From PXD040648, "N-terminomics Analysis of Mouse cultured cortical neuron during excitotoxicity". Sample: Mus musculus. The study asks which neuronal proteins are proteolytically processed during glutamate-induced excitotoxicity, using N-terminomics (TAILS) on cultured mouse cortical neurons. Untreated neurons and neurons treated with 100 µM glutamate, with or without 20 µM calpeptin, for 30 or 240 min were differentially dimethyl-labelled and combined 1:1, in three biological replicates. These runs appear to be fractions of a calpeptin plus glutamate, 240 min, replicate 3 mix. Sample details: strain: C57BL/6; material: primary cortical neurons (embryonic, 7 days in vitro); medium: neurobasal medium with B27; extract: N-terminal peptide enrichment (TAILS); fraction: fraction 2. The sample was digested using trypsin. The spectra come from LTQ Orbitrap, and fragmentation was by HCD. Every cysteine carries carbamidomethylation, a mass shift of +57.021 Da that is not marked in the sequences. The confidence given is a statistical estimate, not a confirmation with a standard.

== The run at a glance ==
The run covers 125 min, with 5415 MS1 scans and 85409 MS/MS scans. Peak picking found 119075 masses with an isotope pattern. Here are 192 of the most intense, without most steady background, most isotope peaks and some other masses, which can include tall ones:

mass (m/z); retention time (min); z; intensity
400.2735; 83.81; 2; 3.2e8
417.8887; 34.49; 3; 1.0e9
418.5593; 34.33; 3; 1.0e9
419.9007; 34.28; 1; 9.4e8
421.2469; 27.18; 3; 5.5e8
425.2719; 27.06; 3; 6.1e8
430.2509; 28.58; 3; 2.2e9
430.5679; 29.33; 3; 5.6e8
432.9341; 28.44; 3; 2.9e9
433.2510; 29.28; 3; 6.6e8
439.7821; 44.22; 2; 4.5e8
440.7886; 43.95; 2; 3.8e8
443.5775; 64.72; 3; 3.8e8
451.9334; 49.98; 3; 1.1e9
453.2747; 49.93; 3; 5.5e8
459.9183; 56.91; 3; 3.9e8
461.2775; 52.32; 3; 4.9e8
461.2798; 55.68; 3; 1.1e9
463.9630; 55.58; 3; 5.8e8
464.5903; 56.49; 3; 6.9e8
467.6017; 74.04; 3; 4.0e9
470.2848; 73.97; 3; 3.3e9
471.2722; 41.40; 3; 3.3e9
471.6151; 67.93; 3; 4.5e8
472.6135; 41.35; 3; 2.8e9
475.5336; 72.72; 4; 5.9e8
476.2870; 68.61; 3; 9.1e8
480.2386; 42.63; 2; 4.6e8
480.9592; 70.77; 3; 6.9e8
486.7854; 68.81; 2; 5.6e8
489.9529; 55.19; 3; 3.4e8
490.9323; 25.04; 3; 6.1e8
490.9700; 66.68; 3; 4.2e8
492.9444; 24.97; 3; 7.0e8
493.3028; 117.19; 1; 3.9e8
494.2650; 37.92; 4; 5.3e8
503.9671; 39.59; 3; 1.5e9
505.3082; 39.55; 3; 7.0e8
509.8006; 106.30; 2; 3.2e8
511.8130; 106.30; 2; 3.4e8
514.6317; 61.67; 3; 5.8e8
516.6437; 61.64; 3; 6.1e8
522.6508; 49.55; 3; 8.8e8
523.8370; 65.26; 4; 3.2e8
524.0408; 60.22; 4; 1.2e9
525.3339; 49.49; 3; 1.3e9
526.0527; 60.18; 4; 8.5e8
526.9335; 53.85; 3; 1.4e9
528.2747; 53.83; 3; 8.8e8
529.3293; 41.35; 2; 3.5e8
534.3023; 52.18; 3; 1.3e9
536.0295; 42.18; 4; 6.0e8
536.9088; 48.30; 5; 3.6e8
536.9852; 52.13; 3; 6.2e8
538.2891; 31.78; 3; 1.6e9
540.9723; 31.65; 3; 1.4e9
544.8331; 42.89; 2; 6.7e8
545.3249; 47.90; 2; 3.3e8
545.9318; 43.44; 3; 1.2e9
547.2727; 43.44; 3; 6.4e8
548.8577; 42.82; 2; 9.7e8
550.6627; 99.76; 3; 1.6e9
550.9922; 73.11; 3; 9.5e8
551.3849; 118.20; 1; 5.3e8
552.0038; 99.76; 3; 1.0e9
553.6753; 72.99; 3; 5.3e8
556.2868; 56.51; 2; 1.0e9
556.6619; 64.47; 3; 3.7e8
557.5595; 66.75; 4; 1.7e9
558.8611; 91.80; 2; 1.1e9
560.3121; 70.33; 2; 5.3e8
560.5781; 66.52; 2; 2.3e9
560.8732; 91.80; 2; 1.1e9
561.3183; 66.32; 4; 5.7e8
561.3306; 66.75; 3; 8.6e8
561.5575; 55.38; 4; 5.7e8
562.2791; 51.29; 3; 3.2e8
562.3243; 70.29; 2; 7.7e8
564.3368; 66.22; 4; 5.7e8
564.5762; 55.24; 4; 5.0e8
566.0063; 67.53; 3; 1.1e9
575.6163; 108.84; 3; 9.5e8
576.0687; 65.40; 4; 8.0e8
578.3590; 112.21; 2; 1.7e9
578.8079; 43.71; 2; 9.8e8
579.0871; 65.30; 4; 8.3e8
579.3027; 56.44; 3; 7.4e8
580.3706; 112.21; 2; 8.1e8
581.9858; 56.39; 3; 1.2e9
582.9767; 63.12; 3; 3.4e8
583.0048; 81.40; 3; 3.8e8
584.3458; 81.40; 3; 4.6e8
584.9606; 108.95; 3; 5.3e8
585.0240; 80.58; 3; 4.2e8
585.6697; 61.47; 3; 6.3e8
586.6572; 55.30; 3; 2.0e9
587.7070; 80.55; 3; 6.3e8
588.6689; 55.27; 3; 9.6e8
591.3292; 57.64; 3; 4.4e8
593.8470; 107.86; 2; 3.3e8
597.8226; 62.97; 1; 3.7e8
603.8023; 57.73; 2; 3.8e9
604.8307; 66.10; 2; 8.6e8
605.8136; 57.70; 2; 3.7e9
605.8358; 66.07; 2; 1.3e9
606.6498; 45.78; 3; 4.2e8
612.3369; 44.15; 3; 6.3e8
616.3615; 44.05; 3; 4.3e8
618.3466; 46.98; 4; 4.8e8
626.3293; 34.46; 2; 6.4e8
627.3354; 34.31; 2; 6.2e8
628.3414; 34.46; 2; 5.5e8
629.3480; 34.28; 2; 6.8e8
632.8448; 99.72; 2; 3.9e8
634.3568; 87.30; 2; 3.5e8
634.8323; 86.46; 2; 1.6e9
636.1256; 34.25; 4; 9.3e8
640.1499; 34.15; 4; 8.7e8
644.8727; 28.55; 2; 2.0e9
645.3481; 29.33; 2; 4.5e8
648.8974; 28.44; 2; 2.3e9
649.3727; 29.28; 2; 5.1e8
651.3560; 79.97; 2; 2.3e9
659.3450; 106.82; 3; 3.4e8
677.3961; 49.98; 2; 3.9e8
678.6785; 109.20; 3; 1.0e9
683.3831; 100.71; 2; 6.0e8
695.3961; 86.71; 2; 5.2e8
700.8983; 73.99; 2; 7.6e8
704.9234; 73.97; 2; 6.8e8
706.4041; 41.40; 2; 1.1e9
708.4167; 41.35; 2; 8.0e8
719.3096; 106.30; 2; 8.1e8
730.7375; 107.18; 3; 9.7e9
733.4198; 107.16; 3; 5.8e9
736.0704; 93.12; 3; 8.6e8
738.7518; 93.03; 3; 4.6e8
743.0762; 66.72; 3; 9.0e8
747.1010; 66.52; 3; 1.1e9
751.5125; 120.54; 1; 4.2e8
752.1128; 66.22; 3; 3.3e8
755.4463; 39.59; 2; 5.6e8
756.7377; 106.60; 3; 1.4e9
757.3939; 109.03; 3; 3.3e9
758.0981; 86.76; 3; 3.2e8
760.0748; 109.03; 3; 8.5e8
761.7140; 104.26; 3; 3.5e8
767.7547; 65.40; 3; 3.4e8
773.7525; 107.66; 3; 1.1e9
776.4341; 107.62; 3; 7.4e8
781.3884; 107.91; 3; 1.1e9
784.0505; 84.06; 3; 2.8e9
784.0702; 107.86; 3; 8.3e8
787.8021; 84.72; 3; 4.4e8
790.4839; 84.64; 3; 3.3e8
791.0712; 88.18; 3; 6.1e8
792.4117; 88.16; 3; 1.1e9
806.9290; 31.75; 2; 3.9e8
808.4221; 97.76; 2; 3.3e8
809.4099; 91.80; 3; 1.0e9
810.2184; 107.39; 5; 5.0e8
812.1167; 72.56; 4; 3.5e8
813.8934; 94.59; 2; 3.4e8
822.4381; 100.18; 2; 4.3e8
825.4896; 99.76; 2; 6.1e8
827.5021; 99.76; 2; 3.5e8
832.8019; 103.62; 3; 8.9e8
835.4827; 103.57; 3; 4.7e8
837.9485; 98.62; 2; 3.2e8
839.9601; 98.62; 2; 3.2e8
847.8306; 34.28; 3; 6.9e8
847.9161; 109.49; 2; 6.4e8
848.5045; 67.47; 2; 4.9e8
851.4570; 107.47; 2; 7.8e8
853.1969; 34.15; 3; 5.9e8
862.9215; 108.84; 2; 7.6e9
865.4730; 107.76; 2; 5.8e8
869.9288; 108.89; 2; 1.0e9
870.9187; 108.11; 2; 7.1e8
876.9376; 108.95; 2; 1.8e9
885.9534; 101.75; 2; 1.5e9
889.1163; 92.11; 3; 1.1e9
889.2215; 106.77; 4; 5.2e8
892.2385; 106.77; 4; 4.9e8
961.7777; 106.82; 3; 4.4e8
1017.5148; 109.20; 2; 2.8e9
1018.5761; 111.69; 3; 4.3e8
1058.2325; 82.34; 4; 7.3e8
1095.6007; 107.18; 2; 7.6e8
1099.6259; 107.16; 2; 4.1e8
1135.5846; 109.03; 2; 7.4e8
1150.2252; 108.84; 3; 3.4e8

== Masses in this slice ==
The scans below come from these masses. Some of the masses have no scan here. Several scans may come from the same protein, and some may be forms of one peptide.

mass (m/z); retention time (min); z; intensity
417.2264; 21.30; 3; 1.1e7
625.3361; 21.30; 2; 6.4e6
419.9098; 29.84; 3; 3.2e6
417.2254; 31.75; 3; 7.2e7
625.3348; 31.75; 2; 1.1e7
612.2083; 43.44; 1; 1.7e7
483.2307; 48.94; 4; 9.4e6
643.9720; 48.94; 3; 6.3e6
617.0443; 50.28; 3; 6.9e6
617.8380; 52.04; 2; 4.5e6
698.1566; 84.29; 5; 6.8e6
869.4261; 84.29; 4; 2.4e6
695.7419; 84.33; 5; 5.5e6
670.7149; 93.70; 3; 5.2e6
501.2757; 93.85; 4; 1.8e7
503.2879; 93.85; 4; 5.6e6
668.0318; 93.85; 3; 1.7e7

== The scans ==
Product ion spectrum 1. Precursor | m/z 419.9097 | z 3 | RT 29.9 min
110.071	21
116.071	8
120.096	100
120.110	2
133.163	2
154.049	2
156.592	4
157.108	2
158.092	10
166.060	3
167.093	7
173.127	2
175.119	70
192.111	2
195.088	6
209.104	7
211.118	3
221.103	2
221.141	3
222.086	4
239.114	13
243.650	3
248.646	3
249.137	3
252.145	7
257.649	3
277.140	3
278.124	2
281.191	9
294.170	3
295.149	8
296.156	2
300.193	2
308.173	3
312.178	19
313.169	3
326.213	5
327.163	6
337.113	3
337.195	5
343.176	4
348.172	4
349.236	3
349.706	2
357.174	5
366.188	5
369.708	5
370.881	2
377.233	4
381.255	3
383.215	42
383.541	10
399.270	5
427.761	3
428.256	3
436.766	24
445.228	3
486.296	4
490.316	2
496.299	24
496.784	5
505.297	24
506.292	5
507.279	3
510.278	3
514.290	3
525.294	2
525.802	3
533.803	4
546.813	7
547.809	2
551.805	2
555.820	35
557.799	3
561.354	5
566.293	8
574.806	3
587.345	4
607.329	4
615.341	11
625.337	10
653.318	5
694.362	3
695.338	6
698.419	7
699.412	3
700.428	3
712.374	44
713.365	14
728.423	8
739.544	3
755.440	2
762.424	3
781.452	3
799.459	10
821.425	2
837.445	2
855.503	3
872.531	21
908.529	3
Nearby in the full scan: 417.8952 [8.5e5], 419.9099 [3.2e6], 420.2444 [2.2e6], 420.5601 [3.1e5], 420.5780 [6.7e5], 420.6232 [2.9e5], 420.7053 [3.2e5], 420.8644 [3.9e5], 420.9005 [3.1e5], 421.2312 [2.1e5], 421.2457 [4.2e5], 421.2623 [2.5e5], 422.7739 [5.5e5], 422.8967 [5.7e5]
First choice: [Dimethyl:2H(4)]-DTHK[Dimethyl:2H(4)]SEIAHR
Confidence in the match: 90%
Labelled peaks: {"110.071": "imm H", "120.096": "a1", "156.592": "y2 2+", "157.108": "y1-H2O", "158.092": "y1-NH3", "175.119": "y1", "192.111": "y3 2+", "209.104": "int(AH)", "211.118": "int(TH-CO)", "221.103": "int(TH-H2O)", "221.141": "a2", "239.114": "int(TH)", "249.137": "b2", "295.149": "y2-NH3", "312.178": "y2", "366.188": "y3-NH3", "370.881": "y9 3+", "377.233": "int(K[Dimethyl:2H(4)]SE)", "383.215": "y3", "427.761": "y7-H2O 2+", "428.256": "y7-NH3 2+", "436.766": "y7 2+", "486.296": "int(THK[Dimethyl:2H(4)]S)", "490.316": "int(K[Dimethyl:2H(4)]SEI)", "496.299": "y4", "496.784": "y8-NH3 2+", "505.297": "y8 2+", "514.290": "int(HK[Dimethyl:2H(4)]SE)", "546.813": "y9-H2O 2+", "555.820": "y9 2+", "607.329": "y5-H2O", "625.337": "y5", "694.362": "y6-H2O", "712.374": "y6", "762.424": "b6", "855.503": "y7-NH3", "872.531": "y7"}

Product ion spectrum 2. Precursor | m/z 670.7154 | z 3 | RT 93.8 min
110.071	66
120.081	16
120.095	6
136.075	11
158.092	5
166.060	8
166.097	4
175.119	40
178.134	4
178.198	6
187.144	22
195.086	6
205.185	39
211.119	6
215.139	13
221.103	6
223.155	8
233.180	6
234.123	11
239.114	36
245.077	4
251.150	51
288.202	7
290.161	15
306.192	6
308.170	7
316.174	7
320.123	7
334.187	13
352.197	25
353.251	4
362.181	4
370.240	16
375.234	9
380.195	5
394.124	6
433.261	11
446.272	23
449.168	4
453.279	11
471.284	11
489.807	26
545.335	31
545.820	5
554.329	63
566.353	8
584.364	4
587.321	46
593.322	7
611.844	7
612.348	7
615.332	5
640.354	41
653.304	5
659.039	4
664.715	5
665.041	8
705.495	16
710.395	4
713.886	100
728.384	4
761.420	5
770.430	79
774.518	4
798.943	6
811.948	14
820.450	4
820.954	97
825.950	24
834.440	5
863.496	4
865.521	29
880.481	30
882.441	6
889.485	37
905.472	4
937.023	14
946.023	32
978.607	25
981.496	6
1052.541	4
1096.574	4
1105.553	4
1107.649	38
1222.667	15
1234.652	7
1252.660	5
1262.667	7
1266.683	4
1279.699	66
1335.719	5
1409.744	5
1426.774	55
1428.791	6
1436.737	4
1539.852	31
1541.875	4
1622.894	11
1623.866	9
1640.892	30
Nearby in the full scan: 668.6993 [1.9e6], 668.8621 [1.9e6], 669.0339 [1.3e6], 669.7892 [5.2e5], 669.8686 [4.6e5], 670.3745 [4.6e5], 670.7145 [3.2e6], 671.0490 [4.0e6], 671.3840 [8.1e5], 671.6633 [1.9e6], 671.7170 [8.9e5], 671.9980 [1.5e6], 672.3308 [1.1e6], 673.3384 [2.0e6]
First choice: [Dimethyl:2H(4)]-SLHTLFGDELCK[Dimethyl:2H(4)]VASLR
Confidence in the match: 90%
Labelled peaks: {"110.071": "imm H", "120.081": "imm F", "120.095": "b1", "158.092": "y1-NH3", "175.119": "y1", "187.144": "int(TL-CO)", "205.185": "a2", "211.119": "int(HT-CO)", "215.139": "int(TL)", "221.103": "int(HT-H2O)", "223.155": "int(LH-CO)", "233.180": "b2", "239.114": "int(HT)", "245.077": "int(DE)", "251.150": "int(LH)", "288.202": "y2", "320.123": "int(FGD)", "334.187": "int(LHT-H2O)", "352.197": "int(LHT)", "353.251": "y6 2+", "370.240": "b3", "375.234": "y3", "433.261": "y7 2+", "446.272": "y4", "449.168": "int(FGDE)", "453.279": "b4-H2O", "471.284": "b4", "489.807": "y8 2+", "545.335": "y5", "545.820": "y9-NH3 2+", "554.329": "y9 2+", "566.353": "b5-H2O", "584.364": "b5", "593.322": "y15 3+", "611.844": "y10 2+", "612.348": "y10 2+ isotope", "640.354": "y11 2+", "664.715": "p-H2O 3+", "665.041": "p-NH3 3+", "705.495": "y6", "713.886": "y12 2+", "761.420": "y13-H2O 2+", "770.430": "y13 2+", "811.948": "y14-H2O 2+", "820.954": "y14 2+", "865.521": "y7", "880.481": "y15-H2O 2+", "889.485": "y15 2+", "937.023": "y16-H2O 2+", "946.023": "y16 2+", "978.607": "y8", "1107.649": "y9", "1222.667": "y10", "1262.667": "y11-NH3", "1279.699": "y11", "1409.744": "y12-NH3", "1426.774": "y12", "1539.852": "y13", "1622.894": "y14-H2O", "1623.866": "y14-NH3", "1640.892": "y14"}

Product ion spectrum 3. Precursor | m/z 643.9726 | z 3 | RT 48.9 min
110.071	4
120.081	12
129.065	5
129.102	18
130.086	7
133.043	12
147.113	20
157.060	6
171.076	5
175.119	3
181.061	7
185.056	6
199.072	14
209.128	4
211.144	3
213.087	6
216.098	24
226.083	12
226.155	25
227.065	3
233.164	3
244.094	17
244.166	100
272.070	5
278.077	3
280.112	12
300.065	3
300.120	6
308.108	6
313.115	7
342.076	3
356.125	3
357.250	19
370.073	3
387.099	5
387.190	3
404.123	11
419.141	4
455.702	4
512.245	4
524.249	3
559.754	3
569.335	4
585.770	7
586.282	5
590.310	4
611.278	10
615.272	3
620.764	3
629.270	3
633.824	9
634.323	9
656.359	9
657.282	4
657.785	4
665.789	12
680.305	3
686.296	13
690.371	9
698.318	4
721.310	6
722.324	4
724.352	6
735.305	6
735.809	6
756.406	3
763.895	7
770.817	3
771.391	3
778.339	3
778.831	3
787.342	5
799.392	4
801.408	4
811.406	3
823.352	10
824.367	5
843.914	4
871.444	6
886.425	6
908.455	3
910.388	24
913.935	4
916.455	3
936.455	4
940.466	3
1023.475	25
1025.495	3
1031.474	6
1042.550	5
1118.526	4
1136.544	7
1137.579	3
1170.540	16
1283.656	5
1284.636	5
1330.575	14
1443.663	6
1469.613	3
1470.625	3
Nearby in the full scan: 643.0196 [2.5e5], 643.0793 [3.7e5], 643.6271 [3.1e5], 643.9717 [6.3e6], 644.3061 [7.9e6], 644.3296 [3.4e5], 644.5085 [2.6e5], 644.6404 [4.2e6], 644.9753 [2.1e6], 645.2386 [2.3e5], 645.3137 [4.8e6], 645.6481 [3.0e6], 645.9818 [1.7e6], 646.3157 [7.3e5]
First choice: NECFLSHK[Dimethyl]DDSPDLPK
Confidence in the match: 90%
Labelled peaks: {"110.071": "imm H", "120.081": "imm F", "129.102": "y1-H2O", "130.086": "y1-NH3", "133.043": "imm C(cam)", "147.113": "y1", "211.144": "int(LP)", "213.087": "int(PD)", "216.098": "a2", "226.083": "b2-H2O", "226.155": "y2-H2O", "227.065": "b2-NH3", "244.094": "b2", "244.166": "y2", "280.112": "int(CF-CO)", "300.120": "int(DSP)", "308.108": "int(CF)", "357.250": "y3", "387.099": "b3-NH3", "387.190": "int(K[Dimethyl]DD)", "404.123": "b3", "524.249": "int(HK[Dimethyl]DD)", "569.335": "y5", "590.310": "y10 2+", "629.270": "b10-NH3 2+", "633.824": "y11 2+", "634.323": "y11 2+ isotope", "656.359": "y6", "690.371": "y12 2+", "721.310": "b12-NH3 2+", "763.895": "y13 2+", "771.391": "y7", "778.339": "b13-H2O 2+", "778.831": "b13-NH3 2+", "787.342": "b13 2+", "843.914": "y14 2+", "886.425": "y8", "1025.495": "y9-NH3", "1042.550": "y9"}

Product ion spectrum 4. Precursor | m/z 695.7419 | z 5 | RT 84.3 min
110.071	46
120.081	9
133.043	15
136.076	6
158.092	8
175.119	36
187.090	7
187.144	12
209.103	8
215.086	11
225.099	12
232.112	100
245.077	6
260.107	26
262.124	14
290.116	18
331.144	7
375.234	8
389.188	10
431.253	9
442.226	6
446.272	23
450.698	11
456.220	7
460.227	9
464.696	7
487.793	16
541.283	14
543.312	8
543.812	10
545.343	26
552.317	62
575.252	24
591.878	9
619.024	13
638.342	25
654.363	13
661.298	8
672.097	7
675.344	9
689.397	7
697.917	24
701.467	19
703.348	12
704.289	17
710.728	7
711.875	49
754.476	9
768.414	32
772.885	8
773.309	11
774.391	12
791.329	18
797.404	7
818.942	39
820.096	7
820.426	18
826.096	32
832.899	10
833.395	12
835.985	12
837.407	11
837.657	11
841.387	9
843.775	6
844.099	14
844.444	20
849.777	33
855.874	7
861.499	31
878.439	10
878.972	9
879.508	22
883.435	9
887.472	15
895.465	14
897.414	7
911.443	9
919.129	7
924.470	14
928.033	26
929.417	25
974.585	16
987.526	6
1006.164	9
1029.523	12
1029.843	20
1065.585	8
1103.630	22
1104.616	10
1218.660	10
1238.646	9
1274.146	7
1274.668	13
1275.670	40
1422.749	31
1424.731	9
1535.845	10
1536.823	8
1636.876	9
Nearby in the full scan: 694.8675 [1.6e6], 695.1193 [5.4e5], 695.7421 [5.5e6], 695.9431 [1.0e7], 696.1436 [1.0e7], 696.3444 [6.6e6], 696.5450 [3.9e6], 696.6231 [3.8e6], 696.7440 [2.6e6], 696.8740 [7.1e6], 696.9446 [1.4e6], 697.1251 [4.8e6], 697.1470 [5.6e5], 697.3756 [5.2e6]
Relative to scan 2, the neutral mass is about 1464.55 Da heavier. Recurring here: that scan's y1, y3, y4 and y5.
First choice: [Dimethyl]-TCVADESHAGCEK[Dimethyl]SLHTLFGDELCK[Dimethyl]VASLR
Confidence in the match: 90%
Labelled peaks: {"110.071": "imm H", "120.081": "imm F", "133.043": "imm C(cam)", "158.092": "y1-NH3", "175.119": "y1", "209.103": "int(HA)", "225.099": "int(SH)", "232.112": "int(CV-CO)", "245.077": "int(DE)", "260.107": "int(CV)", "262.124": "a2", "290.116": "b2", "331.144": "int(CVA)", "375.234": "y3", "389.188": "b3", "431.253": "y7 2+", "446.272": "y4", "460.227": "b4", "464.696": "b8 2+", "487.793": "y8 2+", "543.312": "y9-H2O 2+", "543.812": "y9-NH3 2+", "545.343": "y5", "552.317": "y9 2+", "575.252": "b5", "638.342": "y11 2+", "701.467": "y6", "703.348": "y12-NH3 2+", "704.289": "b6", "710.728": "y18 3+", "711.875": "y12 2+", "768.414": "y13 2+", "773.309": "b7-H2O", "791.329": "b7", "818.942": "y14 2+", "826.096": "y21 3+", "849.777": "y22 3+", "861.499": "y7", "878.972": "y15-NH3 2+", "887.472": "y15 2+", "895.465": "y23 3+", "924.470": "y24 3+", "974.585": "y8", "987.526": "y17 2+", "1029.523": "y27 3+", "1065.585": "y18 2+", "1103.630": "y9", "1218.660": "y10", "1238.646": "y21 2+", "1274.146": "y22 2+", "1275.670": "y11", "1422.749": "y12", "1535.845": "y13", "1636.876": "y14"}

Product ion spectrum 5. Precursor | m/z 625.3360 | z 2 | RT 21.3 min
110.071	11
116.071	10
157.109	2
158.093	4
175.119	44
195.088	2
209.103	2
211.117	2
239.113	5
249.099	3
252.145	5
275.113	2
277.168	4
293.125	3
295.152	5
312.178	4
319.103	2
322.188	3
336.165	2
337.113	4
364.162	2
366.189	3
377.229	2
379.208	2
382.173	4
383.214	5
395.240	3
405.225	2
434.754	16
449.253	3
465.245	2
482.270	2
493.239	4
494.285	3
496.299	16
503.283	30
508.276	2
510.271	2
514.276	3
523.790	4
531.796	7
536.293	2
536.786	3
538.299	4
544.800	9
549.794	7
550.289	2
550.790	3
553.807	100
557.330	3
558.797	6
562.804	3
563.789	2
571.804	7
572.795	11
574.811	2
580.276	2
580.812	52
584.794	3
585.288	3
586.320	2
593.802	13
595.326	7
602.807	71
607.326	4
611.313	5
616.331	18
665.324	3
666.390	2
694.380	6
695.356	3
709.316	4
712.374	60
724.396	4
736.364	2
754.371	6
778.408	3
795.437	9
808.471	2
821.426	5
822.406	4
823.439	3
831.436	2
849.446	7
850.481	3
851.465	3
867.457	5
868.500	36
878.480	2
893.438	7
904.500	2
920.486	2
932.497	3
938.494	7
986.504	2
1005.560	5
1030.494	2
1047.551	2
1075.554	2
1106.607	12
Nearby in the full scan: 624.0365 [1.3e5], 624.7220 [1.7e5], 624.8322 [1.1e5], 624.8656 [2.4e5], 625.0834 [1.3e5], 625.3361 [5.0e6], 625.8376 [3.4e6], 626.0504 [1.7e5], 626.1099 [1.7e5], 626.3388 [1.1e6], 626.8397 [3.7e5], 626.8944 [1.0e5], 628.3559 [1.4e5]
Relative to scan 1, the neutral mass is about 8.05 Da lighter. Recurring here: that scan's y1, y2, y3, y4 and y6. Moved by the same mass: scan 1's b6 to 754.371.
First choice: [Dimethyl]-DTHK[Dimethyl]SEIAHR
Confidence in the match: 90%
Labelled peaks: {"110.071": "imm H", "116.071": "a1", "157.109": "y1-H2O", "158.093": "y1-NH3", "175.119": "y1", "209.103": "int(AH)", "211.117": "int(TH-CO)", "239.113": "int(TH)", "295.152": "y2-NH3", "312.178": "y2", "322.188": "int(IAH)", "364.162": "b3-H2O", "366.189": "y3-NH3", "377.229": "int(THK[Dimethyl]-H2O)", "382.173": "b3", "383.214": "y3", "395.240": "int(THK[Dimethyl])", "434.754": "y7 2+", "482.270": "int(THK[Dimethyl]S)", "496.299": "y4", "503.283": "y8 2+", "538.299": "b4", "544.800": "y9-H2O 2+", "553.807": "y9 2+", "607.326": "b5-H2O", "616.331": "p-H2O 2+", "712.374": "y6", "736.364": "b6-H2O", "754.371": "b6", "849.446": "b7-H2O", "850.481": "y7-H2O", "851.465": "y7-NH3", "867.457": "b7", "868.500": "y7", "920.486": "b8-H2O", "938.494": "b8", "1005.560": "y8", "1075.554": "b9", "1106.607": "y9"}

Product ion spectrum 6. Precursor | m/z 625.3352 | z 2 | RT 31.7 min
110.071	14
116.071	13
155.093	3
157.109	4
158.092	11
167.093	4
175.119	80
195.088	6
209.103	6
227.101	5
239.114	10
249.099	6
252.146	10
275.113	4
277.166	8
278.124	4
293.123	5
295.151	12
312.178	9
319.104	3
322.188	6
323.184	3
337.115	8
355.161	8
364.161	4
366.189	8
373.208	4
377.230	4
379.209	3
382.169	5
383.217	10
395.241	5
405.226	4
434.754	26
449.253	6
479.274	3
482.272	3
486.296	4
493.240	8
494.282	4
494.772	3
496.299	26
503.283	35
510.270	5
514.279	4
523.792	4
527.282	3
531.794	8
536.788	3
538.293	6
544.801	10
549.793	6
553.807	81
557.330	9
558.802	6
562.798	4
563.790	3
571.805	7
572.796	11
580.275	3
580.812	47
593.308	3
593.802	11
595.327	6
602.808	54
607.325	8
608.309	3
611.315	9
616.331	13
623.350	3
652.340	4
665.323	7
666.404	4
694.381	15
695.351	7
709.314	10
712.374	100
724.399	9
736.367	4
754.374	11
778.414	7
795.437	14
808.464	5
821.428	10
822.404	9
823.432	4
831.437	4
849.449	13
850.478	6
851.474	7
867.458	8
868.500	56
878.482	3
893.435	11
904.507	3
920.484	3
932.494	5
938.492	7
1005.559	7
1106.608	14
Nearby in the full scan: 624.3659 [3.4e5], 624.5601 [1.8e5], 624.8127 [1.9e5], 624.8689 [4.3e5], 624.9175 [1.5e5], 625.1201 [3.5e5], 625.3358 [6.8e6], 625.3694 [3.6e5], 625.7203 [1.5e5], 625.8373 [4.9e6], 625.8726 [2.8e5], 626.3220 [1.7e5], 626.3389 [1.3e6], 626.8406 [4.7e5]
The same precursor as scan 5, but 10 min later. Shared peaks include scan 5's y4, y6, y7, y7 2+, y8, y8 2+, y9 and y9 2+.
First choice: [Dimethyl]-DTHK[Dimethyl]SEIAHR
Confidence in the match: 90%
Labelled peaks: {"110.071": "imm H", "116.071": "a1", "157.109": "y1-H2O", "158.092": "y1-NH3", "175.119": "y1", "209.103": "int(AH)", "227.101": "b2-H2O", "239.114": "int(TH)", "295.151": "y2-NH3", "312.178": "y2", "322.188": "int(IAH)", "364.161": "b3-H2O", "366.189": "y3-NH3", "373.208": "int(K[Dimethyl]SE)", "377.230": "int(THK[Dimethyl]-H2O)", "382.169": "b3", "383.217": "y3", "395.241": "int(THK[Dimethyl])", "434.754": "y7 2+", "479.274": "y4-NH3", "482.272": "int(THK[Dimethyl]S)", "486.296": "int(K[Dimethyl]SEI)", "494.282": "y8-H2O 2+", "494.772": "y8-NH3 2+", "496.299": "y4", "503.283": "y8 2+", "510.270": "int(HK[Dimethyl]SE)", "544.801": "y9-H2O 2+", "553.807": "y9 2+", "607.325": "b5-H2O", "608.309": "b5-NH3", "616.331": "p-H2O 2+", "695.351": "y6-NH3", "712.374": "y6", "736.367": "b6-H2O", "754.374": "b6", "849.449": "b7-H2O", "851.474": "y7-NH3", "867.458": "b7", "868.500": "y7", "920.484": "b8-H2O", "938.492": "b8", "1005.559": "y8", "1106.608": "y9"}

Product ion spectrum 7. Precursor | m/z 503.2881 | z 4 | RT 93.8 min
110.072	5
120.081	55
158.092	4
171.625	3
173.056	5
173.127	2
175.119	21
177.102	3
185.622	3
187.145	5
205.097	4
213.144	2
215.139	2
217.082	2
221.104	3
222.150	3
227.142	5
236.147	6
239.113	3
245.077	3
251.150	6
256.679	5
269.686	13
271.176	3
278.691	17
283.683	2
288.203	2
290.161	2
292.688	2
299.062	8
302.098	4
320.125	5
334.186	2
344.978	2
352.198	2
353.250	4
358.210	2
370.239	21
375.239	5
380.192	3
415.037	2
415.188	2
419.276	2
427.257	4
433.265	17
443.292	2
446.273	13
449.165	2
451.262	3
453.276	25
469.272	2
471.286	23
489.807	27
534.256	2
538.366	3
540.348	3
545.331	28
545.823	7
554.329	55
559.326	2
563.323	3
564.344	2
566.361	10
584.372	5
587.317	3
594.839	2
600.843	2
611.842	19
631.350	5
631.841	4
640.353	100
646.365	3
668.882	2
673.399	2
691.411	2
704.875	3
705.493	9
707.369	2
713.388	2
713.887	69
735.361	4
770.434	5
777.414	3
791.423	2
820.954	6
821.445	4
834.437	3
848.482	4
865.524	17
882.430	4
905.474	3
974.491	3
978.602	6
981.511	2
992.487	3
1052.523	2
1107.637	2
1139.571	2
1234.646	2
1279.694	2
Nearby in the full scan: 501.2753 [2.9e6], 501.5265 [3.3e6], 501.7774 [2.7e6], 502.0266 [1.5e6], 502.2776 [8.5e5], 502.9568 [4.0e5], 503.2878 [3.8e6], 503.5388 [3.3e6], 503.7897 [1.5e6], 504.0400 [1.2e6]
The same neutral mass as scan 2, in a different charge state and at about the same time. The peaks in common include that scan's y8 2+, y9 2+, y10 2+, y11, y11 2+, y12 2+, y13 2+ and y14 2+.
First choice: [Dimethyl:2H(4)]-SLHTLFGDELCK[Dimethyl:2H(4)]VASLR
Confidence in the match: 90%
Labelled peaks: {"110.072": "imm H", "120.081": "imm F", "158.092": "y1-NH3", "173.056": "int(GD)", "175.119": "y1", "177.102": "int(FG-CO)", "185.622": "b3 2+", "187.145": "int(TL-CO)", "205.097": "int(FG)", "215.139": "int(TL)", "217.082": "int(DE-CO)", "221.104": "int(HT-H2O)", "227.142": "b4-H2O 2+", "236.147": "b4 2+", "239.113": "int(HT)", "245.077": "int(DE)", "251.150": "int(LH)", "271.176": "y2-NH3", "283.683": "b5-H2O 2+", "288.203": "y2", "292.688": "b5 2+", "302.098": "int(GDE)", "320.125": "int(FGD)", "334.186": "int(LHT-H2O)", "352.198": "int(LHT)", "353.250": "y6 2+", "358.210": "y3-NH3", "370.239": "b3", "375.239": "y3", "433.265": "y7 2+", "443.292": "a4", "446.273": "y4", "449.165": "int(FGDE)", "453.276": "b4-H2O", "471.286": "b4", "489.807": "y8 2+", "554.329": "y9 2+", "566.361": "b5-H2O", "584.372": "b5", "611.842": "y10 2+", "631.350": "y11-H2O 2+", "631.841": "y11-NH3 2+", "640.353": "y11 2+", "704.875": "y12-H2O 2+", "705.493": "y6", "713.887": "y12 2+", "770.434": "y13 2+", "820.954": "y14 2+", "865.524": "y7", "978.602": "y8", "1279.694": "y11"}

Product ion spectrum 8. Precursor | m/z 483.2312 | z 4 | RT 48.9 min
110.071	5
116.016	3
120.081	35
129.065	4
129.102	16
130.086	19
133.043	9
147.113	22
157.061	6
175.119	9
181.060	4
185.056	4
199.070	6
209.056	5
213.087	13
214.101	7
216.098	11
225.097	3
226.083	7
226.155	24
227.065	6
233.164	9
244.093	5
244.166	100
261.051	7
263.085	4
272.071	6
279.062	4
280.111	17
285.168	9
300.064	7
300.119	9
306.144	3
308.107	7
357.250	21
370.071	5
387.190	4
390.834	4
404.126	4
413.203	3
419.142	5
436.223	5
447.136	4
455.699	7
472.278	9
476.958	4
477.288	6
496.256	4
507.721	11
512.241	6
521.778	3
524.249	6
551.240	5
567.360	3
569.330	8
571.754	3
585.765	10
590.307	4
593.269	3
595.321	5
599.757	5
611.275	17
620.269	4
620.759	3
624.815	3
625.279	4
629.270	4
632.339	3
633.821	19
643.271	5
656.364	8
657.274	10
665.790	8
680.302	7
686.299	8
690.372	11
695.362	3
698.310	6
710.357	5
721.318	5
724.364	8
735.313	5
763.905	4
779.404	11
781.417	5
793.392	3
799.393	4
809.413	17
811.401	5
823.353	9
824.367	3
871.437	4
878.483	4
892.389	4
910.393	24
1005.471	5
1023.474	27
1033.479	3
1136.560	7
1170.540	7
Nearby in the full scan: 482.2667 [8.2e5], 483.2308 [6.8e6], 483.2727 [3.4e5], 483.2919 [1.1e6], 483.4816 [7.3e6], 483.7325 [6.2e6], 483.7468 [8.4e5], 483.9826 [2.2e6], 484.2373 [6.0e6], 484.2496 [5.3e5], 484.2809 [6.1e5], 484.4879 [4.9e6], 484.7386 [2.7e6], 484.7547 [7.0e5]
Same neutral mass as scan 3, in a different charge state and at about the same time. The peaks in common include that scan's y2, y3, y5, y6, y10 2+, y11 2+, y12 2+ and y13 2+.
First choice: NECFLSHK[Dimethyl]DDSPDLPK
Confidence in the match: 85%
Labelled peaks: {"110.071": "imm H", "120.081": "imm F", "129.102": "y1-H2O", "130.086": "y1-NH3", "133.043": "imm C(cam)", "147.113": "y1", "216.098": "a2", "226.083": "b2-H2O", "226.155": "y2-H2O", "227.065": "b2-NH3", "244.093": "b2", "244.166": "y2", "285.168": "y5 2+", "300.119": "int(DSP)", "357.250": "y3", "387.190": "int(K[Dimethyl]DD)", "404.126": "b3", "413.203": "int(SPDL)", "472.278": "y4", "521.778": "y9 2+", "524.249": "int(HK[Dimethyl]DD)", "569.330": "y5", "571.754": "b9-NH3 2+", "590.307": "y10 2+", "624.815": "y11-H2O 2+", "629.270": "b10-NH3 2+", "633.821": "y11 2+", "656.364": "y6", "690.372": "y12 2+", "763.905": "y13 2+"}

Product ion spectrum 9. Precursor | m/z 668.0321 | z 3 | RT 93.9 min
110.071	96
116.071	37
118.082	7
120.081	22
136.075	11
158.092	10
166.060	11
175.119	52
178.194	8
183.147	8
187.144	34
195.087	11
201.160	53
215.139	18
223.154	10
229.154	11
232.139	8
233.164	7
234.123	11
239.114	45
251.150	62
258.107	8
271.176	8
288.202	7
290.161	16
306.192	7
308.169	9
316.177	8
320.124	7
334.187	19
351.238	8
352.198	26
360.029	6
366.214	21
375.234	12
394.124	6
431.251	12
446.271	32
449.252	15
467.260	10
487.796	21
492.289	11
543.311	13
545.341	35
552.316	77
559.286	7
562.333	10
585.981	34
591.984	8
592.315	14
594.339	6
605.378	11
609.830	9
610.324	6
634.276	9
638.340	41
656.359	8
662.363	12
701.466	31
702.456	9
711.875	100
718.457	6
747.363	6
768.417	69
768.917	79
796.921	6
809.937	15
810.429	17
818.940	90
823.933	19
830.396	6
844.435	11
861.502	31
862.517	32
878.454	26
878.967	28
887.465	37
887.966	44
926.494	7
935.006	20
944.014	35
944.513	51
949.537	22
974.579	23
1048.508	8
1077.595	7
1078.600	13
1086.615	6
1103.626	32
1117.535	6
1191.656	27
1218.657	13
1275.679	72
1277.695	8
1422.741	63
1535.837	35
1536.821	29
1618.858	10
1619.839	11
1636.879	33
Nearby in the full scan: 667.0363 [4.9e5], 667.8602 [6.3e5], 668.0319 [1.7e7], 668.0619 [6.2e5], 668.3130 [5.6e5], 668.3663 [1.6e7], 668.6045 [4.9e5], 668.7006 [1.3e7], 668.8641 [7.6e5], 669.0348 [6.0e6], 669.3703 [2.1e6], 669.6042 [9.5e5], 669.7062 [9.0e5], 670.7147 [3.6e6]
Relative to scan 4, this peptide measures about 1472.60 Da lighter. Shared peaks include that scan's y11 2+, y12, y12 2+, y13, y13 2+, y14, y14 2+ and y15 2+.
First choice: [Dimethyl]-SLHTLFGDELCK[Dimethyl]VASLR
Confidence in the match: 90%
Labelled peaks: {"110.071": "imm H", "116.071": "b1", "120.081": "imm F", "158.092": "y1-NH3", "175.119": "y1", "187.144": "int(TL-CO)", "201.160": "a2", "215.139": "int(TL)", "223.154": "int(LH-CO)", "229.154": "b2", "239.114": "int(HT)", "251.150": "int(LH)", "271.176": "y2-NH3", "288.202": "y2", "320.124": "int(FGD)", "334.187": "int(LHT-H2O)", "351.238": "y6 2+", "352.198": "int(LHT)", "366.214": "b3", "375.234": "y3", "431.251": "y7 2+", "446.271": "y4", "449.252": "b4-H2O", "467.260": "b4", "487.796": "y8 2+", "543.311": "y9-H2O 2+", "545.341": "y5", "552.316": "y9 2+", "562.333": "b5-H2O", "591.984": "y15 3+", "592.315": "y15 3+ isotope", "609.830": "y10 2+", "638.340": "y11 2+", "662.363": "p-NH3 3+", "701.466": "y6", "711.875": "y12 2+", "768.417": "y13 2+", "768.917": "y13 2+ isotope", "809.937": "y14-H2O 2+", "810.429": "y14-NH3 2+", "818.940": "y14 2+", "861.502": "y7", "878.454": "y15-H2O 2+", "878.967": "y15-NH3 2+", "887.465": "y15 2+", "887.966": "y15 2+ isotope", "935.006": "y16-H2O 2+", "944.014": "y16 2+", "944.513": "y16 2+ isotope", "974.579": "y8", "1103.626": "y9", "1218.657": "y10", "1275.679": "y11", "1422.741": "y12", "1535.837": "y13", "1618.858": "y14-H2O", "1619.839": "y14-NH3", "1636.879": "y14"}

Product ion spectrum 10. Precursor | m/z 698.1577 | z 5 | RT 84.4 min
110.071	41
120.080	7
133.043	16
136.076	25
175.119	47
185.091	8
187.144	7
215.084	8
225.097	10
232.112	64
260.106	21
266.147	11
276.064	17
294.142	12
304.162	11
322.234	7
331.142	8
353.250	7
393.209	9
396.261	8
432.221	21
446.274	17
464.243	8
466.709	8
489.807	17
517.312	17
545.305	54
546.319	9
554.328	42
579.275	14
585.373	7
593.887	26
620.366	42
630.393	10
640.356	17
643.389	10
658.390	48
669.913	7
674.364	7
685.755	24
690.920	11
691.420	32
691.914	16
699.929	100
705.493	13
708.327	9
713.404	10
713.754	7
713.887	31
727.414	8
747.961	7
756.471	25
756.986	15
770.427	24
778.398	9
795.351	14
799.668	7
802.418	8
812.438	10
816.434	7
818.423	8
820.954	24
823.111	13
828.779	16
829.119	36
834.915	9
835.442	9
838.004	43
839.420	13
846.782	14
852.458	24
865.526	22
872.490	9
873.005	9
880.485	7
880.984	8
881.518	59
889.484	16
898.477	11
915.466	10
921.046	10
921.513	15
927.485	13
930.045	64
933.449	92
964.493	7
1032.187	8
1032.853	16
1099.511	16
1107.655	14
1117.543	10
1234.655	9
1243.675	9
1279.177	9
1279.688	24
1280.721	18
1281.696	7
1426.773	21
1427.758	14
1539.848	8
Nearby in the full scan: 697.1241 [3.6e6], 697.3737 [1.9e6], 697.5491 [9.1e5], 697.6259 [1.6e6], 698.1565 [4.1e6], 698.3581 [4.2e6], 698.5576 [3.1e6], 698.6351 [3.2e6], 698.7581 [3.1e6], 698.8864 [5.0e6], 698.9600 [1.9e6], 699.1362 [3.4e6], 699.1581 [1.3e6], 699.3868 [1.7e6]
Compared with scan 2, this peptide measures about 1476.63 Da heavier. The peaks in common include that scan's y11, y11 2+, y12, y12 2+, y13, y13 2+, y14 2+ and y15 2+.
First choice: [Dimethyl:2H(4)]-TCVADESHAGCEK[Dimethyl:2H(4)]SLHTLFGDELCK[Dimethyl:2H(4)]VASLR
Confidence in the match: 90%
Labelled peaks: {"110.071": "imm H", "120.080": "imm F", "133.043": "imm C(cam)", "175.119": "y1", "266.147": "a2", "294.142": "b2", "331.142": "int(CVA)", "353.250": "y6 2+", "393.209": "b3", "446.274": "y4", "464.243": "b4", "466.709": "b8 2+", "489.807": "y8 2+", "554.328": "y9 2+", "579.275": "b5", "640.356": "y11 2+", "705.493": "y6", "708.327": "b6", "713.404": "y18 3+", "713.887": "y12 2+", "770.427": "y13 2+", "795.351": "b7", "812.438": "y14-NH3 2+", "820.954": "y14 2+", "828.779": "y21 3+", "829.119": "y21 3+ isotope", "852.458": "y22 3+", "865.526": "y7", "880.485": "y15-H2O 2+", "880.984": "y15-NH3 2+", "889.484": "y15 2+", "1032.187": "y27 3+", "1107.655": "y9", "1279.688": "y11", "1426.773": "y12", "1539.848": "y13"}

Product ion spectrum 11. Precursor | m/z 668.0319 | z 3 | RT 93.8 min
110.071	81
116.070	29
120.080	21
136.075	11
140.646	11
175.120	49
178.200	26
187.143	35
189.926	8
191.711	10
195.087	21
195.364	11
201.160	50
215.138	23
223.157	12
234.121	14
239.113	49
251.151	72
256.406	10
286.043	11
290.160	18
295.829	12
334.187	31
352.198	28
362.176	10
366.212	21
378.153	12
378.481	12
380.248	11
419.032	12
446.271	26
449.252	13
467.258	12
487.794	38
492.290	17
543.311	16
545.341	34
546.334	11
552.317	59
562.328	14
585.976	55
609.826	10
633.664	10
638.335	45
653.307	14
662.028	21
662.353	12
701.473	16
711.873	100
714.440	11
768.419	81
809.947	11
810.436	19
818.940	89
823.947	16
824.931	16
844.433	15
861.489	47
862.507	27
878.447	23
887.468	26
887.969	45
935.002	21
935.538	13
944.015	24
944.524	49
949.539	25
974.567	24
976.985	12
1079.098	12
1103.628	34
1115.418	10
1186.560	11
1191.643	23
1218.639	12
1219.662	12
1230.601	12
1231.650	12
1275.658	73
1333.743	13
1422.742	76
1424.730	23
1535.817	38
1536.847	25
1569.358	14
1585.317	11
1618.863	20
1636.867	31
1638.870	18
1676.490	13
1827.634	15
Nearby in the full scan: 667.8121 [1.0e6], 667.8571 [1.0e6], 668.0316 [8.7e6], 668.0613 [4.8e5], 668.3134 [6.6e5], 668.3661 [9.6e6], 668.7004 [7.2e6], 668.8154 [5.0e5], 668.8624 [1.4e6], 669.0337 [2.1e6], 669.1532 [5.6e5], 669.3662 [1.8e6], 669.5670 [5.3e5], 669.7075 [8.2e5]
The same precursor as scan 9 and at about the same time. The peaks in common include that scan's y12, y12 2+, y13, y13 2+, y14, y14 2+, y15 2+ and y16 2+.
First choice: [Dimethyl]-SLHTLFGDELCK[Dimethyl]VASLR
Confidence in the match: 90%
Labelled peaks: {"110.071": "imm H", "116.070": "b1", "120.080": "imm F", "175.120": "y1", "187.143": "int(TL-CO)", "201.160": "a2", "215.138": "int(TL)", "223.157": "int(LH-CO)", "239.113": "int(HT)", "251.151": "int(LH)", "334.187": "int(LHT-H2O)", "352.198": "int(LHT)", "366.212": "b3", "446.271": "y4", "449.252": "b4-H2O", "467.258": "b4", "487.794": "y8 2+", "543.311": "y9-H2O 2+", "545.341": "y5", "552.317": "y9 2+", "562.328": "b5-H2O", "609.826": "y10 2+", "638.335": "y11 2+", "662.028": "p-H2O 3+", "662.353": "p-NH3 3+", "701.473": "y6", "711.873": "y12 2+", "768.419": "y13 2+", "809.947": "y14-H2O 2+", "810.436": "y14-NH3 2+", "818.940": "y14 2+", "861.489": "y7", "878.447": "y15-H2O 2+", "887.468": "y15 2+", "887.969": "y15 2+ isotope", "935.002": "y16-H2O 2+", "944.015": "y16 2+", "944.524": "y16 2+ isotope", "974.567": "y8", "1103.628": "y9", "1218.639": "y10", "1275.658": "y11", "1422.742": "y12", "1535.817": "y13", "1618.863": "y14-H2O", "1636.867": "y14"}

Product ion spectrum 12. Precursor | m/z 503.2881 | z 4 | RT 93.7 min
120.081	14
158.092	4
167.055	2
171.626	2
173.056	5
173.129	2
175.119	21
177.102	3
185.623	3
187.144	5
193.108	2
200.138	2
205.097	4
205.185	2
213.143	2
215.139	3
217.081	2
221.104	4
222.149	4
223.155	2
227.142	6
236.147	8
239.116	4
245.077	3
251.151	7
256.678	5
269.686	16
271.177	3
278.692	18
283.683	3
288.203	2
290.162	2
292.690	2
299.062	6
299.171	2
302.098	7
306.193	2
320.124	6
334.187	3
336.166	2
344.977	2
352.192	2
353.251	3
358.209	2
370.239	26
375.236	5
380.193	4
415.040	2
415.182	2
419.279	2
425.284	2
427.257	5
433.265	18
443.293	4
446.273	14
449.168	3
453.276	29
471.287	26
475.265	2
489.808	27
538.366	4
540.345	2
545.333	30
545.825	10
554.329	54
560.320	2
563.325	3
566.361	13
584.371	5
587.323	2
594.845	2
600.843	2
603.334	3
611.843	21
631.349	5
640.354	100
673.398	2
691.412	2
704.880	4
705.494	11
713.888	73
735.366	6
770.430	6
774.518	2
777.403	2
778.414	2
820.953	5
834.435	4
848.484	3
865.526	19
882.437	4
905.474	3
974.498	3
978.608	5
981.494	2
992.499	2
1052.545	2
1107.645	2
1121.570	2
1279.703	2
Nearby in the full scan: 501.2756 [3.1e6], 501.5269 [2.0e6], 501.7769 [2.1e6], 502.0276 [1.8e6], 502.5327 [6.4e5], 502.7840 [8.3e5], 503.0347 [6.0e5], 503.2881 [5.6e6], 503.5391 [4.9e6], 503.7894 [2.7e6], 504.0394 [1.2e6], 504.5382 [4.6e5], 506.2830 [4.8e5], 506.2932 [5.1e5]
The same precursor as scan 7 and at about the same time. Recurring here: scan 7's y8 2+, y9 2+, y10 2+, y11, y11 2+, y12 2+, y13 2+ and y14 2+.
First choice: [Dimethyl:2H(4)]-SLHTLFGDELCK[Dimethyl:2H(4)]VASLR
Confidence in the match: 90%
Labelled peaks: {"120.081": "imm F", "158.092": "y1-NH3", "173.056": "int(GD)", "175.119": "y1", "177.102": "int(FG-CO)", "185.623": "b3 2+", "187.144": "int(TL-CO)", "205.097": "int(FG)", "205.185": "a2", "215.139": "int(TL)", "217.081": "int(DE-CO)", "221.104": "int(HT-H2O)", "223.155": "int(LH-CO)", "227.142": "b4-H2O 2+", "236.147": "b4 2+", "239.116": "int(HT)", "245.077": "int(DE)", "251.151": "int(LH)", "271.177": "y2-NH3", "283.683": "b5-H2O 2+", "288.203": "y2", "292.690": "b5 2+", "302.098": "int(GDE)", "320.124": "int(FGD)", "353.251": "y6 2+", "358.209": "y3-NH3", "370.239": "b3", "375.236": "y3", "415.182": "int(GDEL)", "433.265": "y7 2+", "443.293": "a4", "446.273": "y4", "449.168": "int(FGDE)", "453.276": "b4-H2O", "471.287": "b4", "489.808": "y8 2+", "554.329": "y9 2+", "566.361": "b5-H2O", "584.371": "b5", "603.334": "y10-NH3 2+", "611.843": "y10 2+", "631.349": "y11-H2O 2+", "640.354": "y11 2+", "704.880": "y12-H2O 2+", "705.494": "y6", "713.888": "y12 2+", "770.430": "y13 2+", "820.953": "y14 2+", "865.526": "y7", "978.608": "y8", "1107.645": "y9", "1279.703": "y11"}

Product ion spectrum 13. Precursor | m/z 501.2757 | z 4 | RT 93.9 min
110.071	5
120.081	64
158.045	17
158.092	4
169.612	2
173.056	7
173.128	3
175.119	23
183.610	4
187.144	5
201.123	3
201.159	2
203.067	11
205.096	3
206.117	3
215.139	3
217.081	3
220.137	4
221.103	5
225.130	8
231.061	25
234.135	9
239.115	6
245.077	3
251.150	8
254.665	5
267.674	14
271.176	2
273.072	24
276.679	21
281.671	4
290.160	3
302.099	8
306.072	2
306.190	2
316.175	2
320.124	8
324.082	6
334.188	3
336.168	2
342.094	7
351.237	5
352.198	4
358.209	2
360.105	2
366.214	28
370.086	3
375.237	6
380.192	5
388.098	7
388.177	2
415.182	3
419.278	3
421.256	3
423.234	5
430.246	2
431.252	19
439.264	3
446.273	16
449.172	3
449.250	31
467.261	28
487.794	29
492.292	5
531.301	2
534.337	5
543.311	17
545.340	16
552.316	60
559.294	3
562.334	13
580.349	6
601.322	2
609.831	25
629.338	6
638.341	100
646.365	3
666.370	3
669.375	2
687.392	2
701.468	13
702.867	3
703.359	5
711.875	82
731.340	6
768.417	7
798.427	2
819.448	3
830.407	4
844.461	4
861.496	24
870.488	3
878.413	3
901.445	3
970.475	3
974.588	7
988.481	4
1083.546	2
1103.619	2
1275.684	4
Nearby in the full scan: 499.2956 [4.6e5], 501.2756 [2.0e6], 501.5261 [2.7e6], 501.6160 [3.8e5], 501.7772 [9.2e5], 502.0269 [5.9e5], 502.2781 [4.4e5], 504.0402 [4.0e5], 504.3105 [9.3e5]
The same neutral mass as scan 11, in a different charge state and at about the same time. Recurring here: scan 11's y8 2+, y9, y9 2+, y10 2+, y11, y11 2+, y12 2+ and y13 2+.
First choice: [Dimethyl]-SLHTLFGDELCK[Dimethyl]VASLR
Confidence in the match: 90%
Labelled peaks: {"110.071": "imm H", "120.081": "imm F", "158.092": "y1-NH3", "173.056": "int(GD)", "173.128": "int(SL-CO)", "175.119": "y1", "183.610": "b3 2+", "187.144": "int(TL-CO)", "201.123": "int(SL)", "201.159": "a2", "205.096": "int(FG)", "215.139": "int(TL)", "217.081": "int(DE-CO)", "221.103": "int(HT-H2O)", "225.130": "b4-H2O 2+", "234.135": "b4 2+", "239.115": "int(HT)", "245.077": "int(DE)", "251.150": "int(LH)", "271.176": "y2-NH3", "281.671": "b5-H2O 2+", "302.099": "int(GDE)", "320.124": "int(FGD)", "334.188": "int(LHT-H2O)", "351.237": "y6 2+", "352.198": "int(LHT)", "358.209": "y3-NH3", "366.214": "b3", "375.237": "y3", "415.182": "int(GDEL)", "430.246": "int(LCK[Dimethyl])", "431.252": "y7 2+", "439.264": "a4", "446.273": "y4", "449.250": "b4-H2O", "467.261": "b4", "487.794": "y8 2+", "543.311": "y9-H2O 2+", "545.340": "y5", "552.316": "y9 2+", "559.294": "int(ELCK[Dimethyl])", "562.334": "b5-H2O", "580.349": "b5", "601.322": "y10-NH3 2+", "609.831": "y10 2+", "629.338": "y11-H2O 2+", "638.341": "y11 2+", "701.468": "y6", "702.867": "y12-H2O 2+", "703.359": "y12-NH3 2+", "711.875": "y12 2+", "768.417": "y13 2+", "861.496": "y7", "974.588": "y8", "1103.619": "y9", "1275.684": "y11"}

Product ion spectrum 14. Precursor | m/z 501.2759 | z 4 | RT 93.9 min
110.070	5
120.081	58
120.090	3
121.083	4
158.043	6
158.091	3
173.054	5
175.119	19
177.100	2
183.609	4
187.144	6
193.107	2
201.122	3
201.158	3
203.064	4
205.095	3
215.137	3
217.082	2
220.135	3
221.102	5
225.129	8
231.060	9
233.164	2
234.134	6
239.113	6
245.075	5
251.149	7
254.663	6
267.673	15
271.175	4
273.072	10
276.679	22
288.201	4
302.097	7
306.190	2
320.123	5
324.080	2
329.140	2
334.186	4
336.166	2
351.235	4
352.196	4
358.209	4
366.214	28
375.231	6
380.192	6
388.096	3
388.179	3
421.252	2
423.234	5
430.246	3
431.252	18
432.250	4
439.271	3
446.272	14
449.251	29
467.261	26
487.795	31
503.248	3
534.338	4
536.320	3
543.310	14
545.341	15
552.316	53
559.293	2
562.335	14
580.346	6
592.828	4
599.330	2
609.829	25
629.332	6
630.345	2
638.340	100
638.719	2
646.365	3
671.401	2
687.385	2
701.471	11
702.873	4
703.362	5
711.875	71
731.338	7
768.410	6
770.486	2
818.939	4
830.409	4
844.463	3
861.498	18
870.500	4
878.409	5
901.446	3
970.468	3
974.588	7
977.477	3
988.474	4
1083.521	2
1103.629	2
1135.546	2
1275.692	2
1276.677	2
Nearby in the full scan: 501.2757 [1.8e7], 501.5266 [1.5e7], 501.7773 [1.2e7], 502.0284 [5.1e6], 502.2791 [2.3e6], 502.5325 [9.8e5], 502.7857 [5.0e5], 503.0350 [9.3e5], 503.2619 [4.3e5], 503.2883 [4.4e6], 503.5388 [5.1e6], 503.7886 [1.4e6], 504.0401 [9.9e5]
Same neutral mass as scan 9, in a different charge state and at about the same time. Shared peaks include scan 9's y8 2+, y9, y9 2+, y10 2+, y11 2+, y12 2+, y13 2+ and y14 2+.
First choice: [Dimethyl]-SLHTLFGDELCK[Dimethyl]VASLR
Confidence in the match: 90%
Labelled peaks: {"110.070": "imm H", "120.081": "imm F", "121.083": "imm F isotope", "158.091": "y1-NH3", "173.054": "int(GD)", "175.119": "y1", "183.609": "b3 2+", "201.122": "int(SL)", "201.158": "a2", "205.095": "int(FG)", "217.082": "int(DE-CO)", "221.102": "int(HT-H2O)", "225.129": "b4-H2O 2+", "234.134": "b4 2+", "239.113": "int(HT)", "245.075": "int(DE)", "251.149": "int(LH)", "271.175": "y2-NH3", "288.201": "y2", "302.097": "int(GDE)", "320.123": "int(FGD)", "334.186": "int(LHT-H2O)", "351.235": "y6 2+", "352.196": "int(LHT)", "358.209": "y3-NH3", "366.214": "b3", "375.231": "y3", "430.246": "int(LCK[Dimethyl])", "431.252": "y7 2+", "446.272": "y4", "449.251": "b4-H2O", "467.261": "b4", "487.795": "y8 2+", "543.310": "y9-H2O 2+", "545.341": "y5", "552.316": "y9 2+", "559.293": "int(ELCK[Dimethyl])", "562.335": "b5-H2O", "580.346": "b5", "609.829": "y10 2+", "629.332": "y11-H2O 2+", "638.340": "y11 2+", "701.471": "y6", "702.873": "y12-H2O 2+", "703.362": "y12-NH3 2+", "711.875": "y12 2+", "768.410": "y13 2+", "818.939": "y14 2+", "861.498": "y7", "974.588": "y8", "1103.629": "y9"}

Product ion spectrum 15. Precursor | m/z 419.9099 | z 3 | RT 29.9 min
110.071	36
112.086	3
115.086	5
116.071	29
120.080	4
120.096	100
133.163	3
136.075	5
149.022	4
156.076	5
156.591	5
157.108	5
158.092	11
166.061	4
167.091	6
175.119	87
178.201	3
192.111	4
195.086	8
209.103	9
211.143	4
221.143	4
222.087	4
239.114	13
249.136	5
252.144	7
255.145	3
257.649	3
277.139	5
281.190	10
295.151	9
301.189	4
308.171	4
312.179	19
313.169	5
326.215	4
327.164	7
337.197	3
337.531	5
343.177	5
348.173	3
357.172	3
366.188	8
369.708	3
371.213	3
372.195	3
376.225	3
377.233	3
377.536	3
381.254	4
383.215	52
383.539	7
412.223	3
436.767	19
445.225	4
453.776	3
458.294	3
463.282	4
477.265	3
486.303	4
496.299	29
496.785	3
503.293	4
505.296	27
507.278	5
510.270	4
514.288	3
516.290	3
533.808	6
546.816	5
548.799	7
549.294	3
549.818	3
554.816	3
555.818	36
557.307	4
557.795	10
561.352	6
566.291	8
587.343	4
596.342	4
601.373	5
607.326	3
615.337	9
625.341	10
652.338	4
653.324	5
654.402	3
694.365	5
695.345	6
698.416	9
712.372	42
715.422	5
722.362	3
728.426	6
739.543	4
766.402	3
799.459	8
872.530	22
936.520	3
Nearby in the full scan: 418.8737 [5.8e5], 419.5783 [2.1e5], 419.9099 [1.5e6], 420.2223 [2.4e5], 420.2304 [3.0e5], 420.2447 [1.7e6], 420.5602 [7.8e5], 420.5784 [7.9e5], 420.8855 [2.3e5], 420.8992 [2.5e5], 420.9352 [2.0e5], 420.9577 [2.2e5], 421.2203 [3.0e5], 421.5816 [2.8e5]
Same precursor as scan 1 and at about the same time. Shared peaks include that scan's y3 2+, y4, y5, y6, y7, y7 2+, y8 2+ and y9 2+.
First choice: [Dimethyl:2H(4)]-DTHK[Dimethyl:2H(4)]SEIAHR
Confidence in the match: 90%
Labelled peaks: {"110.071": "imm H", "112.086": "imm R-NH3", "120.096": "a1", "156.591": "y2 2+", "157.108": "y1-H2O", "158.092": "y1-NH3", "175.119": "y1", "192.111": "y3 2+", "209.103": "int(AH)", "221.143": "a2", "239.114": "int(TH)", "249.136": "b2", "295.151": "y2-NH3", "312.179": "y2", "313.169": "y5 2+", "337.197": "y8 3+", "348.173": "y6-NH3 2+", "366.188": "y3-NH3", "377.233": "int(K[Dimethyl:2H(4)]SE)", "383.215": "y3", "436.767": "y7 2+", "496.299": "y4", "496.785": "y8-NH3 2+", "505.296": "y8 2+", "514.288": "int(HK[Dimethyl:2H(4)]SE)", "546.816": "y9-H2O 2+", "555.818": "y9 2+", "607.326": "y5-H2O", "625.341": "y5", "694.365": "y6-H2O", "695.345": "y6-NH3", "712.372": "y6", "872.530": "y7"}

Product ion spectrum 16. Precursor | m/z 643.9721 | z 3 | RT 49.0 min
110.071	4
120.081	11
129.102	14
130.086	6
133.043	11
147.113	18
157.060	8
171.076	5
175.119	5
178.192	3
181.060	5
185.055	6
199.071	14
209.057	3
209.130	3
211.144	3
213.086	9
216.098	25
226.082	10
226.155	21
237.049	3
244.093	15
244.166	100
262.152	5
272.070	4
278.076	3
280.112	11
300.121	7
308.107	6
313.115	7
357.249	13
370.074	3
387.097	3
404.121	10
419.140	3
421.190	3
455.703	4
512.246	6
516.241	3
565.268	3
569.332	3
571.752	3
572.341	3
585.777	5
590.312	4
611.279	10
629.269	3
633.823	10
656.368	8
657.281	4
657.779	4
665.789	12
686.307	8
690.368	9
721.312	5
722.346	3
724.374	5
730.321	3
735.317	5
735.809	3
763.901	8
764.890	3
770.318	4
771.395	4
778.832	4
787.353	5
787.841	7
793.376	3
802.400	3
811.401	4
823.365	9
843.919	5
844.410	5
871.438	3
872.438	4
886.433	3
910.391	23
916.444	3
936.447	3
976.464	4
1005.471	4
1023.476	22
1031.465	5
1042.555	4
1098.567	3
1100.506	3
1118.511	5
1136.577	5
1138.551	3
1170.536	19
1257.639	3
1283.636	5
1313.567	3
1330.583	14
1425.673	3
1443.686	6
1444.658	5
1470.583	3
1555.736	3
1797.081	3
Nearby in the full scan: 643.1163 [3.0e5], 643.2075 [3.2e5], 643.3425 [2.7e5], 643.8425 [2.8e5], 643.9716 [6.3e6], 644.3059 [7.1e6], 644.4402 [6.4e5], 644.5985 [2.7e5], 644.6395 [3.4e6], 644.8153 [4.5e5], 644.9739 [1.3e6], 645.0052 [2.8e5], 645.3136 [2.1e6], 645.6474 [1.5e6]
Same neutral mass as scan 8, in a different charge state and at about the same time. Shared peaks include scan 8's y2, y3, y5, y6, y10 2+, y11 2+, y12 2+ and y13 2+.
First choice: NECFLSHK[Dimethyl]DDSPDLPK
Confidence in the match: 90%
Labelled peaks: {"110.071": "imm H", "120.081": "imm F", "129.102": "y1-H2O", "130.086": "y1-NH3", "133.043": "imm C(cam)", "147.113": "y1", "216.098": "a2", "226.082": "b2-H2O", "226.155": "y2-H2O", "244.093": "b2", "244.166": "y2", "300.121": "int(DSP)", "357.249": "y3", "387.097": "b3-NH3", "404.121": "b3", "421.190": "int(CFL)", "569.332": "y5", "571.752": "b9-NH3 2+", "590.312": "y10 2+", "629.269": "b10-NH3 2+", "633.823": "y11 2+", "656.368": "y6", "690.368": "y12 2+", "721.312": "b12-NH3 2+", "763.901": "y13 2+", "771.395": "y7", "778.832": "b13-NH3 2+", "843.919": "y14 2+", "886.433": "y8", "1042.555": "y9"}

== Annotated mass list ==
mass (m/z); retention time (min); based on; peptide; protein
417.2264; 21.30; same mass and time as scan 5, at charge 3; [Dimethyl]-DTHK[Dimethyl]SEIAHR; ALB of Bos taurus, a contaminant
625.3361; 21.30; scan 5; [Dimethyl]-DTHK[Dimethyl]SEIAHR; ALB of Bos taurus, a contaminant
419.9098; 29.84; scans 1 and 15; [Dimethyl:2H(4)]-DTHK[Dimethyl:2H(4)]SEIAHR; ALB of Bos taurus, a contaminant
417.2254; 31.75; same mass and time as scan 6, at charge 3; [Dimethyl]-DTHK[Dimethyl]SEIAHR; ALB of Bos taurus, a contaminant
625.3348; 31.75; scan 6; [Dimethyl]-DTHK[Dimethyl]SEIAHR; ALB of Bos taurus, a contaminant
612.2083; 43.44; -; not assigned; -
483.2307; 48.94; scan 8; NECFLSHK[Dimethyl]DDSPDLPK; ALB of Bos taurus, a contaminant
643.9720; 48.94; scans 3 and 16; NECFLSHK[Dimethyl]DDSPDLPK; ALB of Bos taurus, a contaminant
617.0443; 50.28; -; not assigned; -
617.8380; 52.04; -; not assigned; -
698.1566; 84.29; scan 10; [Dimethyl:2H(4)]-TCVADESHAGCEK[Dimethyl:2H(4)]SLHTLFGDELCK[Dimethyl:2H(4)]VASLR; ALB of Bos taurus, a contaminant
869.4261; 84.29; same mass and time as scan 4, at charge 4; [Dimethyl]-TCVADESHAGCEK[Dimethyl]SLHTLFGDELCK[Dimethyl]VASLR; ALB of Bos taurus, a contaminant
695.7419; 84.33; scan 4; [Dimethyl]-TCVADESHAGCEK[Dimethyl]SLHTLFGDELCK[Dimethyl]VASLR; ALB of Bos taurus, a contaminant
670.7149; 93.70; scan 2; [Dimethyl:2H(4)]-SLHTLFGDELCK[Dimethyl:2H(4)]VASLR; ALB of Bos taurus, a contaminant
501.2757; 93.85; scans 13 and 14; [Dimethyl]-SLHTLFGDELCK[Dimethyl]VASLR; ALB of Bos taurus, a contaminant
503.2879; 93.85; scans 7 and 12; [Dimethyl:2H(4)]-SLHTLFGDELCK[Dimethyl:2H(4)]VASLR; ALB of Bos taurus, a contaminant
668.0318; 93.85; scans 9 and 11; [Dimethyl]-SLHTLFGDELCK[Dimethyl]VASLR; ALB of Bos taurus, a contaminant

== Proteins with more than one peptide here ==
- Scans 1, 2, 3, 4, 5, 6, 7, 8, 9, 10, 11, 12, 13, 14, 15 and 16: 4 peptides of Albumin (ALB, P02769, Bos taurus), a common contaminant. These scans cover residues 25-34, 76-105 and 123-138 of its 607 residues.